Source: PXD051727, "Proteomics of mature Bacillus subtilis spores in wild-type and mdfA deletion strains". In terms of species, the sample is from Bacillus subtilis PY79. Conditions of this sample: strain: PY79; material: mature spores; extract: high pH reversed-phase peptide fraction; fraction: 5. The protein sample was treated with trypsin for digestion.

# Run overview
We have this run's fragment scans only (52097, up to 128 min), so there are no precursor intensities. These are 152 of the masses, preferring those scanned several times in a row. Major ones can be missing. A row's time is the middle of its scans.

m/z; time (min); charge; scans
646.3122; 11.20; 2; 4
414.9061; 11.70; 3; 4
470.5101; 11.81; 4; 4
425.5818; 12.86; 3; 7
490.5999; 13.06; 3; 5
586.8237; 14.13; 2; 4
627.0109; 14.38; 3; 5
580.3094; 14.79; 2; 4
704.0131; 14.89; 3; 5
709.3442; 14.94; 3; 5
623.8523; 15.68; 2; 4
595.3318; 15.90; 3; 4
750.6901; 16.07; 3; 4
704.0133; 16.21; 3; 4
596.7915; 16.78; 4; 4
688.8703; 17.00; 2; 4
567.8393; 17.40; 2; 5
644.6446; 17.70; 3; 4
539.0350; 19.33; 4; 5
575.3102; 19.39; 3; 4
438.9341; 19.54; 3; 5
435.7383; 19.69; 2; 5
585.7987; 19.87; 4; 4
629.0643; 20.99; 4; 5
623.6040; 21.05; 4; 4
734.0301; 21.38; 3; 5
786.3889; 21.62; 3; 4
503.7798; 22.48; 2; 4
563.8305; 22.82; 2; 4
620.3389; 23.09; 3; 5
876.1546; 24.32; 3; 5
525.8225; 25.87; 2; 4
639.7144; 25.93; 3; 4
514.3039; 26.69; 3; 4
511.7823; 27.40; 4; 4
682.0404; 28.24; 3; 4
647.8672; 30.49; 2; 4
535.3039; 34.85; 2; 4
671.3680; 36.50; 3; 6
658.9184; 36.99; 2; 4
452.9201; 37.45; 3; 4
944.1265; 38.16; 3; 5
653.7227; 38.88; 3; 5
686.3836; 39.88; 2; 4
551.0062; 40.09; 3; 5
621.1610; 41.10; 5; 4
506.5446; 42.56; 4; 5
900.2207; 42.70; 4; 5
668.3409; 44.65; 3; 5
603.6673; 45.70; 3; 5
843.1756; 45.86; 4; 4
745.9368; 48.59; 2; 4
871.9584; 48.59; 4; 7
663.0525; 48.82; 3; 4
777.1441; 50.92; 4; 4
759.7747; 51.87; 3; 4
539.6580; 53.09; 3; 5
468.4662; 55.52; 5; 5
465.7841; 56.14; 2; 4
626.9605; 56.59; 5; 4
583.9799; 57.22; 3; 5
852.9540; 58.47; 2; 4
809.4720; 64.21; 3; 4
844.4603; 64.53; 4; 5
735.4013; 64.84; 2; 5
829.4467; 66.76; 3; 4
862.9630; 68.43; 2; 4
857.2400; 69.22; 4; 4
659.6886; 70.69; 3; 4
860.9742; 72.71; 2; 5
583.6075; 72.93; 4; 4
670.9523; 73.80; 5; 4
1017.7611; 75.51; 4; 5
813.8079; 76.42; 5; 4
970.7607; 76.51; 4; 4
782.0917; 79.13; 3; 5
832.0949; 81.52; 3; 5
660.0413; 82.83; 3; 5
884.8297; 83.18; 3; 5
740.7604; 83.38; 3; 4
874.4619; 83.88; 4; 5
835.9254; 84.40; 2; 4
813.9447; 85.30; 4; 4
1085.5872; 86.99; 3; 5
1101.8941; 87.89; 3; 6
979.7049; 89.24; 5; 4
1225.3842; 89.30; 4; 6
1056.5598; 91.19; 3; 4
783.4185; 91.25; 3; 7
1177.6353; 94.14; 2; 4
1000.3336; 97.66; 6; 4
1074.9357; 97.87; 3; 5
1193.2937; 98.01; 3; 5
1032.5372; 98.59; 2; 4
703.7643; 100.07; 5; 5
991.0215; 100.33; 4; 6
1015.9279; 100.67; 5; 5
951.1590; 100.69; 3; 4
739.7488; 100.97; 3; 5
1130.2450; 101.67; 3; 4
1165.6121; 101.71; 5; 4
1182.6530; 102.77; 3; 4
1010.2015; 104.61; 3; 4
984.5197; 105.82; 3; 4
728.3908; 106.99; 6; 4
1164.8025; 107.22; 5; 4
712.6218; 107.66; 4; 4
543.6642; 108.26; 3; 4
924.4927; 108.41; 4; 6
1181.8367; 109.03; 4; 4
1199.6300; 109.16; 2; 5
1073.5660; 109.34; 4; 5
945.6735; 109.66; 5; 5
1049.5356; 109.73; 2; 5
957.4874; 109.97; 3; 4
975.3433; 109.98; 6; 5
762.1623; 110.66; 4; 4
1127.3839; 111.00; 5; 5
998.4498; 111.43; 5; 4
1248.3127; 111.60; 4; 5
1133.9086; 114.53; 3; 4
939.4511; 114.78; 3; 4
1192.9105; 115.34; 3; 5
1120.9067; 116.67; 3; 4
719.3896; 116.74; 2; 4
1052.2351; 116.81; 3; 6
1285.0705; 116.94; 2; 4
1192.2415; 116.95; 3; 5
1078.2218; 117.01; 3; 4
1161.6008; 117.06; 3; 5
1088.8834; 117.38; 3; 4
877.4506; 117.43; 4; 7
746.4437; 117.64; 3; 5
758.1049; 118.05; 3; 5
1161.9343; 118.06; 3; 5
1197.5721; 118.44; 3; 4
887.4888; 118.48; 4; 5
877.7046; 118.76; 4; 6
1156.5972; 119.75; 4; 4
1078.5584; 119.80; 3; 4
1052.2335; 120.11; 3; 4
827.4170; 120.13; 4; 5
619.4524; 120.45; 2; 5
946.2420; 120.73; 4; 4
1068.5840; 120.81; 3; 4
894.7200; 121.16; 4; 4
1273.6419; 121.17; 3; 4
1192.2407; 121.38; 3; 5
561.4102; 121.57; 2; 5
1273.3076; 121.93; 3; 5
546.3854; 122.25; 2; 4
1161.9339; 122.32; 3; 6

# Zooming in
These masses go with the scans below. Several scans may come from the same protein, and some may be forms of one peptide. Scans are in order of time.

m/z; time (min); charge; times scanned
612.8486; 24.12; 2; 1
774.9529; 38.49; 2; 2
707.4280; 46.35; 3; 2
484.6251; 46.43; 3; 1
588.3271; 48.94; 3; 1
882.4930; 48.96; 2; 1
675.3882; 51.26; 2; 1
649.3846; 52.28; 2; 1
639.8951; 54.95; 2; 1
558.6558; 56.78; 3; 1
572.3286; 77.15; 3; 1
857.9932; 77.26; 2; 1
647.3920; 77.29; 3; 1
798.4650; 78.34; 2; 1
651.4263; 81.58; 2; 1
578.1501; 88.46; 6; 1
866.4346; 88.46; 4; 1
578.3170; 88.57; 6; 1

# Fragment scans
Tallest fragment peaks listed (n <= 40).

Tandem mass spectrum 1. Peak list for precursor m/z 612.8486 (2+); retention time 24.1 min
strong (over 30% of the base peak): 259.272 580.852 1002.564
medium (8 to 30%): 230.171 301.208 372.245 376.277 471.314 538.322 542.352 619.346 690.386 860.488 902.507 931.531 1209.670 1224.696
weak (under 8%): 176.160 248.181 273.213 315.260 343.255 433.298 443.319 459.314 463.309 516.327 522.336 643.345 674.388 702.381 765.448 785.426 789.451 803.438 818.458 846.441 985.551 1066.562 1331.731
Assigned peaks: 230.171 = whole tag | 273.213 = a1 | 301.208 = b1 | 372.245 = b2 | 376.277 = y1 | 443.319 = a3 | 459.314 = y2-64 | 471.314 = b3 | 542.352 = b4 | 580.852 = prec-64^2 | 619.346 = y3-64 | 674.388 = a5 | 690.386 = y4-64 | 702.381 = b5 | 789.451 = y5-64 | 860.488 = y6-64
Call: (+229.16)-AAVAC(+57.02)M(+15.99)K(+229.16) [90%]
Source protein: Central glycolytic genes regulator (cggR, O32253)

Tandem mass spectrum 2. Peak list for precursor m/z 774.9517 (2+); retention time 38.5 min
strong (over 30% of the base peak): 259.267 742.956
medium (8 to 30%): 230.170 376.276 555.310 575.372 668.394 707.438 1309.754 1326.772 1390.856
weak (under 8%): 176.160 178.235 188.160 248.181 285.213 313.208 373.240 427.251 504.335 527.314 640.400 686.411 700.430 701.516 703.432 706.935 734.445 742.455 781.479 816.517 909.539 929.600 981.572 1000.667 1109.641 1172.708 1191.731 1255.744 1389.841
Assigned peaks: 230.170 = whole tag | 376.276 = y1 | 427.251 = b2-64 | 504.335 = y2 | 555.310 = b3-64 | 575.372 = y3 | 668.394 = b4-64 | 686.411 = y4-17 | 703.432 = y4 | 742.455 = prec-64^2 | 742.956 = prec-64^2 isotope | 781.479 = b5-64 | 816.517 = y5 | 909.539 = b6-64 | 929.600 = y6
Call: (+229.16)-M(+15.99)NQLIQAQK(+229.16) via the M+1 peak [85%]
Source protein: Central glycolytic genes regulator (cggR, O32253)

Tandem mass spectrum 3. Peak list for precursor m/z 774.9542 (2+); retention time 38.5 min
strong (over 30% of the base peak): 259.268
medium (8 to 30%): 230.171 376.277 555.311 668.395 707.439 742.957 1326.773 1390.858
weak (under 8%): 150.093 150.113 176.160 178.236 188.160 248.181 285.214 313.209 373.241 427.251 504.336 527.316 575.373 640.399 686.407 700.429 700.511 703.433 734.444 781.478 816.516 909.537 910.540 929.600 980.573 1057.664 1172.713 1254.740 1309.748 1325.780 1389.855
Assigned peaks: 230.171 = whole tag | 376.277 = y1 | 427.251 = b2-64 | 504.336 = y2 | 555.311 = b3-64 | 575.373 = y3 | 668.395 = b4-64 | 686.407 = y4-17 | 703.433 = y4 | 781.478 = b5-64 | 816.516 = y5 | 909.537 = b6-64 | 910.540 = b6-64 isotope | 929.600 = y6 | 980.573 = b7-64 | 1057.664 = y7
Call: (+229.16)-M(+15.99)NQLIQAQK(+229.16) via the M+1 peak [90%]
Source protein: Central glycolytic genes regulator (cggR, O32253)

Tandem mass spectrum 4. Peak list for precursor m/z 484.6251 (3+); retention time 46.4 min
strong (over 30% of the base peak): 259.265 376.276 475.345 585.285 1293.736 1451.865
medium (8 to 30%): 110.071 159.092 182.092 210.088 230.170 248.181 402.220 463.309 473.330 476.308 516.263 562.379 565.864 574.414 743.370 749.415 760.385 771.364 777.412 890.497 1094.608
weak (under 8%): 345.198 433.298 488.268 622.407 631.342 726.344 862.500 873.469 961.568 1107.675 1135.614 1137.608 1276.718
Assigned peaks: 230.170 = whole tag | 345.198 = b1 | 376.276 = y1 | 463.309 = y2 | 562.379 = y3 | 631.342 = b3-17 | 749.415 = a4 | 760.385 = b4-17 | 777.412 = b4 | 862.500 = a5 | 873.469 = b5-17 | 890.497 = b5 | 1107.675 = y7 | 1451.865 = prec
Call: (+229.16)-DRFELVSK(+229.16) [99%]
Source protein: UvrABC system protein B (uvrB, P37954)

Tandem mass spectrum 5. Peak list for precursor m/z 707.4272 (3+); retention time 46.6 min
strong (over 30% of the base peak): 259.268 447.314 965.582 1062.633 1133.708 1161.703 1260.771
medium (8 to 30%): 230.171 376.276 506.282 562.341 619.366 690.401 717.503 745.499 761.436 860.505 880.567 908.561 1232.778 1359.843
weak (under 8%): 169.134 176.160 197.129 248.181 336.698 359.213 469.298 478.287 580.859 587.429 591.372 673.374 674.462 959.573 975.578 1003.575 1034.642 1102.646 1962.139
Assigned peaks: -
Call: no peptide assigned

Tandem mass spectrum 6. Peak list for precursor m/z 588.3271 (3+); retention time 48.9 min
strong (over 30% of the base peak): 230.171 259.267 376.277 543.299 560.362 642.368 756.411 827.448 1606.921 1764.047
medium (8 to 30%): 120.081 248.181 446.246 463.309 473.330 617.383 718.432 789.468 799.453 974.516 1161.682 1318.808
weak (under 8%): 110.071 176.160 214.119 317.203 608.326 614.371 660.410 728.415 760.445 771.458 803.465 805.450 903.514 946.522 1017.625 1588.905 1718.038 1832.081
Assigned peaks: 120.081 = immonium F | 214.119 = int(VN) | 230.171 = whole tag | 317.203 = b1 | 376.277 = y1 | 463.309 = y2 | 543.299 = b3 | 560.362 = y3 | 614.371 = a4 | 617.383 = y4 | 642.368 = b4 | 718.432 = y5 | 728.415 = a5 | 756.411 = b5 | 771.458 = y6-18 | 789.468 = y6 | 799.453 = a6 | 827.448 = b6 | 946.522 = a7 | 974.516 = b7
Call: (+229.16)-SPEVNAFATGPSK(+229.16) [99%]
Source protein: Protease HtpX homolog (htpX, O31657)

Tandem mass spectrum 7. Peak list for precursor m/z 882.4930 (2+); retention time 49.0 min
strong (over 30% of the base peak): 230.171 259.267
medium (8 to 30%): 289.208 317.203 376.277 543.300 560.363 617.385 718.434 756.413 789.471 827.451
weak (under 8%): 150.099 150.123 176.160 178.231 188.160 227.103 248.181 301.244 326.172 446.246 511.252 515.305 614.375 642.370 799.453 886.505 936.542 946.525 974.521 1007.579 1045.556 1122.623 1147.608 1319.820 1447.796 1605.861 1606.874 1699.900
Assigned peaks: 230.171 = whole tag | 289.208 = a1 | 317.203 = b1 | 326.172 = int(PEV) | 376.277 = y1 | 511.252 = int(PEVNA) | 515.305 = a3 | 543.300 = b3 | 560.363 = y3 | 614.375 = a4 | 617.385 = y4 | 642.370 = b4 | 718.434 = y5 | 756.413 = b5 | 789.471 = y6 | 799.453 = a6 | 827.451 = b6 | 936.542 = y7 | 946.525 = a7 | 974.521 = b7 | 1007.579 = y8 | 1045.556 = b8
Call: (+229.16)-SPEVNAFATGPSK(+229.16) via the M+1 peak [99%]
Source protein: Protease HtpX homolog (htpX, O31657)

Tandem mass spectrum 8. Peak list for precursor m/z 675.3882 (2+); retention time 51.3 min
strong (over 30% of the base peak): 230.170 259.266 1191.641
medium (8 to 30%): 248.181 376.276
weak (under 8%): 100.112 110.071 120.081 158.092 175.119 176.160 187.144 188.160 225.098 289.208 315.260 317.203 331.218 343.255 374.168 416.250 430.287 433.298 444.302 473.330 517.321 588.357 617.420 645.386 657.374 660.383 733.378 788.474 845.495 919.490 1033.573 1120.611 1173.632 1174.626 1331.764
Assigned peaks: 158.092 = y1-17 | 175.119 = y1 | 230.170 = whole tag | 289.208 = a1 | 317.203 = b1 | 374.168 = y3-17 | 430.287 = b2 | 517.321 = b3 | 588.357 = b4 | 657.374 = b5-18 | 788.474 = b6 | 845.495 = b7 | 919.490 = y9
Call: (+229.16)-SLSASLGISER via the M+1 peak [90%]
Source protein: Central glycolytic genes regulator (cggR, O32253)

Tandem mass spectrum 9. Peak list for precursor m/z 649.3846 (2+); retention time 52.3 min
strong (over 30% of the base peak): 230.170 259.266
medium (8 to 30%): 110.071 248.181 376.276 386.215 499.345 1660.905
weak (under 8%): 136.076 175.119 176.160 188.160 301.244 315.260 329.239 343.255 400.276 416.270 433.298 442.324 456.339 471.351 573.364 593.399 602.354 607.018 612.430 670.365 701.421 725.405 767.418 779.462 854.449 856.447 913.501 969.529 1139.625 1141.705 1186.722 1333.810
Assigned peaks: 136.076 = immonium Y | 230.170 = whole tag | 301.244 = a1 | 329.239 = b1 | 376.276 = y1 | 442.324 = b2 | 573.364 = b3 | 725.405 = y4 | 856.447 = y5 | 969.529 = y6
Call: (+229.16)-VIMYADK(+229.16) [99%]
Source protein: UvrABC system protein B (uvrB, P37954)
Probably mixed in: (+229.16)-VSWVPDPNR, 2+, precursor 649.86. Ions: 175.119 = y1 | 386.215 = y3 | 416.270 = b2 | 602.354 = b3 | 701.421 = b4 | 913.501 = b6

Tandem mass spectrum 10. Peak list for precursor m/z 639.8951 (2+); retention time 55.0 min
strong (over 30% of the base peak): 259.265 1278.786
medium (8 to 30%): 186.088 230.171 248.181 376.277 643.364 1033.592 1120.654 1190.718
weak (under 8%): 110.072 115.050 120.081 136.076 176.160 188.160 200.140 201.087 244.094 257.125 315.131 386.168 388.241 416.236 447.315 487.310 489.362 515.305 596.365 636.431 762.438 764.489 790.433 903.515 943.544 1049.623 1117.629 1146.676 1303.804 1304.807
Assigned peaks: 120.081 = immonium F | 230.171 = whole tag | 376.277 = y1 | 388.241 = a2 | 416.236 = b2 | 487.310 = a3 | 489.362 = y2 | 515.305 = b3 | 636.431 = y3 | 643.364 = b4 | 762.438 = a5 | 764.489 = y4 | 790.433 = b5 | 903.515 = b6 | 1278.786 = prec
Call: (+229.16)-GEVQFLK(+229.16) [99%]
Source protein: Central glycolytic genes regulator (cggR, O32253)

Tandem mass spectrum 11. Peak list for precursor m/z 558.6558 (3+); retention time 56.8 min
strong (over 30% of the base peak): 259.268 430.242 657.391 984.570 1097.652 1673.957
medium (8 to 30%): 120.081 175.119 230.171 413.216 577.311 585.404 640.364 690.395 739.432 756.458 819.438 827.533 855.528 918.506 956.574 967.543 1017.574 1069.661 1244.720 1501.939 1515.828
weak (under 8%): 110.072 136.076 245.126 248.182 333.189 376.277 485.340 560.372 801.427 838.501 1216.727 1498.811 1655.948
Assigned peaks: 120.081 = immonium F | 175.119 = y1 | 230.171 = whole tag | 245.126 = y2-17 | 333.189 = y3 | 413.216 = y4-17 | 430.242 = y4 | 485.340 = b2 | 577.311 = y5 | 640.364 = b4-17 | 657.391 = b4 | 690.395 = y6 | 739.432 = b5-17 | 756.458 = b5 | 801.427 = y7-18 | 819.438 = y7 | 827.533 = a6 | 838.501 = b6-17 | 855.528 = b6 | 918.506 = y8 | 956.574 = a7 | 967.543 = b7-17 | 984.570 = b7 | 1017.574 = y9 | 1069.661 = a8 | 1097.652 = b8 | 1216.727 = a9 | 1244.720 = b9 | 1673.957 = prec
Call: (+229.16)-VRGDVVEIFPASR [99%]
Source protein: UvrABC system protein B (uvrB, P37954)

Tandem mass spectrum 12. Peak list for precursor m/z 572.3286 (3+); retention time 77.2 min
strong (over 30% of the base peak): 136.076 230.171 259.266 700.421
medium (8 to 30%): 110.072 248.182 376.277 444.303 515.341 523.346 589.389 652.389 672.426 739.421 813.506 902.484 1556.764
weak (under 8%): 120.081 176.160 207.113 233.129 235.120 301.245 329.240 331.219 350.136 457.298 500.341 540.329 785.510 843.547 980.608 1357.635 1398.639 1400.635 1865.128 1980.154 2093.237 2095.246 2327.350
Assigned peaks: 120.081 = immonium F | 136.076 = immonium Y | 230.171 = whole tag | 331.219 = b1 | 376.277 = y1 | 444.303 = b2 | 515.341 = b3 | 523.346 = y2 | 652.389 = y3 | 672.426 = a5 | 700.421 = b5 | 739.421 = y4 | 785.510 = a6 | 813.506 = b6 | 902.484 = y5
Call: (+229.16)-TLAGQLYSEFK(+229.16) [99%]
Source protein: UvrABC system protein B (uvrB, P37954)

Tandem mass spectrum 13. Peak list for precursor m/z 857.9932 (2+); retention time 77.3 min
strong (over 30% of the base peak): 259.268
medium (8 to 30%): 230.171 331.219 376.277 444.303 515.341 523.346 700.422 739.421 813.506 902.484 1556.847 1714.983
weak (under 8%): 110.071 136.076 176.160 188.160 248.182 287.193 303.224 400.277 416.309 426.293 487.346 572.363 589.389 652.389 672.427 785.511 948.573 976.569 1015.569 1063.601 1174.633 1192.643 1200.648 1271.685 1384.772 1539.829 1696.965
Same neutral mass as scan 12, in a different charge state and at about the same time. Shared peaks include scan 12's b3, b5, b6, y1, y2, y3, y4 and y5.
Assigned peaks: 136.076 = immonium Y | 230.171 = whole tag | 303.224 = a1 | 331.219 = b1 | 376.277 = y1 | 416.309 = a2 | 426.293 = b2-18 | 444.303 = b2 | 487.346 = a3 | 515.341 = b3 | 523.346 = y2 | 572.363 = b4 | 652.389 = y3 | 672.427 = a5 | 700.422 = b5 | 739.421 = y4 | 785.511 = a6 | 813.506 = b6 | 902.484 = y5 | 948.573 = a7 | 976.569 = b7 | 1015.569 = y6 | 1063.601 = b8 | 1174.633 = b9-18 | 1192.643 = b9 | 1200.648 = y8 | 1271.685 = y9 | 1384.772 = y10 | 1714.983 = prec
Call: (+229.16)-TLAGQLYSEFK(+229.16) [99%]
Source protein: UvrABC system protein B (uvrB, P37954)

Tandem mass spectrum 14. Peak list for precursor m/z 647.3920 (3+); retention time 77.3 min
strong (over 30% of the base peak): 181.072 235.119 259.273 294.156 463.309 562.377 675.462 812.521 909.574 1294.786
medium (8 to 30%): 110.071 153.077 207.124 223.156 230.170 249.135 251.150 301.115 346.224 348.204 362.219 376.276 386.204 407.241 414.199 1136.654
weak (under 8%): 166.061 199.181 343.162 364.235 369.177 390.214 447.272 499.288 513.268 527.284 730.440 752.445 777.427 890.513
Compared with scan 4, this peptide measures about 488.30 Da heavier. Shared peaks include scan 4's y1, y2 and y3.
Assigned peaks: 223.156 = y2-18^2 | 230.170 = whole tag | 376.276 = y1 | 463.309 = y2 | 562.377 = y3 | 675.462 = y4
Call: (+229.16)-MK(+229.16)DRFELVSK(+229.16) [90%]
Source protein: UvrABC system protein B (uvrB, P37954)

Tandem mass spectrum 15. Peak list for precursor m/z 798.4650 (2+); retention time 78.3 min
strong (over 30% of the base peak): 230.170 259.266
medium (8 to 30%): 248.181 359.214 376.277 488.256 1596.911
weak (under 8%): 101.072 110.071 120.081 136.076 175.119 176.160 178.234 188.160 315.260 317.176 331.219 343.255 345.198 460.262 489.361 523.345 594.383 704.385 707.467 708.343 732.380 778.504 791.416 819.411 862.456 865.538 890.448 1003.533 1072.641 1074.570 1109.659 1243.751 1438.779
Assigned peaks: -
Call: not identified

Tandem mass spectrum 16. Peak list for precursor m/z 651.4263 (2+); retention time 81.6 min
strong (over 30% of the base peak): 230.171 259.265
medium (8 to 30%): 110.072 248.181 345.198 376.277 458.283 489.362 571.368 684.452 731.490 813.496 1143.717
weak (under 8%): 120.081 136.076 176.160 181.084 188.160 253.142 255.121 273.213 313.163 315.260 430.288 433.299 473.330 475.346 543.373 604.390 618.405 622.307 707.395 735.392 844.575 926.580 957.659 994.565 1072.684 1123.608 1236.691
Assigned peaks: 230.171 = whole tag | 345.198 = b1 | 376.277 = y1 | 430.288 = a2 | 458.283 = b2 | 489.362 = y2 | 543.373 = a3 | 571.368 = b3 | 618.405 = y3 | 684.452 = b4 | 731.490 = y4 | 813.496 = b5 | 844.575 = y5 | 926.580 = b6 | 957.659 = y6
Call: (+229.16)-DLLLELK(+229.16) [99%]
Source protein: UvrABC system protein B (uvrB, P37954)

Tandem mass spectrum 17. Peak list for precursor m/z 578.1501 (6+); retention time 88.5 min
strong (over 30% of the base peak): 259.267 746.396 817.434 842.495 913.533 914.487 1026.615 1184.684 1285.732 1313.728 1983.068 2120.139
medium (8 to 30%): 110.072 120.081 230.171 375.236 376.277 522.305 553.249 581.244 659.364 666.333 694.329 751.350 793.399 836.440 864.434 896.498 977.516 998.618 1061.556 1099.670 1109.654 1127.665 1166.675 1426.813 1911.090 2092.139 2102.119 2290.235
Assigned peaks: 110.072 = immonium H | 120.081 = immonium F | 230.171 = whole tag | 375.236 = y3 | 522.305 = y4 | 659.364 = y5 | 746.396 = y6 | 817.434 = y7 | 842.495 = b5 | 896.498 = b6-17 | 913.533 = b6 | 914.487 = y8 | 998.618 = a7 | 1026.615 = b7 | 1061.556 = y9 | 1099.670 = a8 | 1109.654 = b8-18 | 1127.665 = b8 | 1166.675 = b9-18 | 1184.684 = b9 | 1285.732 = a10 | 1313.728 = b10 | 1426.813 = b11 | 1983.068 = b16 | 2092.139 = a17 | 2102.119 = b17-18 | 2120.139 = b17 | 2290.235 = b19
Call: (+229.16)-IREVDALTGEILGDRDHVAIFPASHFVTR [99%]
Source protein: UvrABC system protein B (uvrB, P37954)

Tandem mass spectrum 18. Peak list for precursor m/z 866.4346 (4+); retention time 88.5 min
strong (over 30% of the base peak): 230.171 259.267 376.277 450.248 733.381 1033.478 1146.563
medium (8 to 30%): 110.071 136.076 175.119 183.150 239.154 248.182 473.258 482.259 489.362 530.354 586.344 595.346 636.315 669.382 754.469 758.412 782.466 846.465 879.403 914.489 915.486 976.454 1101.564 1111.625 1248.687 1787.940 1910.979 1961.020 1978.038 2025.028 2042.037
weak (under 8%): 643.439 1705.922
Assigned peaks: -
Call: no reliable match
Several fragments fit a peptide of similar m/z: (+229.16)-AGDLM(+15.99)IITDHINFM(+15.99)GTNPLIGPNEADFGAR, 4+, precursor 866.19. Ions: 175.119 = y1 | 450.248 = y4 | 473.258 = b3 | 586.344 = b4 | 846.465 = b6 | 976.454 = y9

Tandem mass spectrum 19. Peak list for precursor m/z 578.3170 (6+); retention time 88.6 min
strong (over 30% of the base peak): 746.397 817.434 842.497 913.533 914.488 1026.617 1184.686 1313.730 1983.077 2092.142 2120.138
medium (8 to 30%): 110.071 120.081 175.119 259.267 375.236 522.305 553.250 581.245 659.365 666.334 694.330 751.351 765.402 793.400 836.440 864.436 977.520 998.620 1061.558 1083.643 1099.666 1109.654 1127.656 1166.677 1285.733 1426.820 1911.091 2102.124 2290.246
Assigned peaks: 110.071 = immonium H | 120.081 = immonium F | 175.119 = y1 | 375.236 = y3 | 522.305 = y4 | 659.365 = y5 | 746.397 = y6 | 817.434 = y7 | 842.497 = b5 | 913.533 = b6 | 914.488 = y8 | 998.620 = a7 | 1026.617 = b7 | 1061.558 = y9 | 1099.666 = a8 | 1109.654 = b8-18 | 1127.656 = b8 | 1166.677 = b9-18 | 1184.686 = b9 | 1285.733 = a10 | 1313.730 = b10 | 1426.820 = b11 | 1983.077 = b16 | 2092.142 = a17 | 2102.124 = b17-18 | 2120.138 = b17 | 2290.246 = b19
Call: (+229.16)-IREVDALTGEILGDRDHVAIFPASHFVTR via the M+1 peak [99%]
Source protein: UvrABC system protein B (uvrB, P37954)

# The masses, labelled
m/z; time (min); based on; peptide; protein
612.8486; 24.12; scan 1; (+229.16)-AAVAC(+57.02)M(+15.99)K(+229.16); cggR
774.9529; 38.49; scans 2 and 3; (+229.16)-M(+15.99)NQLIQAQK(+229.16) via the M+1 peak; cggR
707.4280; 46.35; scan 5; unlabelled; -
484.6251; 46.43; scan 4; (+229.16)-DRFELVSK(+229.16); uvrB
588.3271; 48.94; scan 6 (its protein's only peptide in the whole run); (+229.16)-SPEVNAFATGPSK(+229.16); htpX (rests on one peptide)
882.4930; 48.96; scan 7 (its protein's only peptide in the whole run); (+229.16)-SPEVNAFATGPSK(+229.16) via the M+1 peak; htpX (rests on one peptide)
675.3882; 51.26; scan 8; (+229.16)-SLSASLGISER via the M+1 peak; cggR
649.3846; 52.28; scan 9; (+229.16)-VIMYADK(+229.16); uvrB
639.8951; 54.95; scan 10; (+229.16)-GEVQFLK(+229.16); cggR
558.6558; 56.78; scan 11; (+229.16)-VRGDVVEIFPASR; uvrB
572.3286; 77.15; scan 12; (+229.16)-TLAGQLYSEFK(+229.16); uvrB
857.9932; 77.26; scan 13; (+229.16)-TLAGQLYSEFK(+229.16); uvrB
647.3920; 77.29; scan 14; (+229.16)-MK(+229.16)DRFELVSK(+229.16); uvrB
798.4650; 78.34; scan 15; unlabelled; -
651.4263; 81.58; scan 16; (+229.16)-DLLLELK(+229.16); uvrB
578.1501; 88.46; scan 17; (+229.16)-IREVDALTGEILGDRDHVAIFPASHFVTR; uvrB
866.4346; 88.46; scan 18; unlabelled; -
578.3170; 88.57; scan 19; (+229.16)-IREVDALTGEILGDRDHVAIFPASHFVTR via the M+1 peak; uvrB

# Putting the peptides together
- Scans 1, 2, 3, 8 and 10: 4 peptides of Central glycolytic genes regulator (cggR, O32253). These scans cover residues 1-9, 39-49, 53-59 and 130-136 of its 340 residues.
- Scans 4, 9, 11, 12, 13, 14, 16, 17 and 19: 7 peptides of UvrABC system protein B (uvrB, P37954). These scans cover residues 1-10, 68-78, 195-207, 224-252, 549-555 and 652-658 of its 661 residues.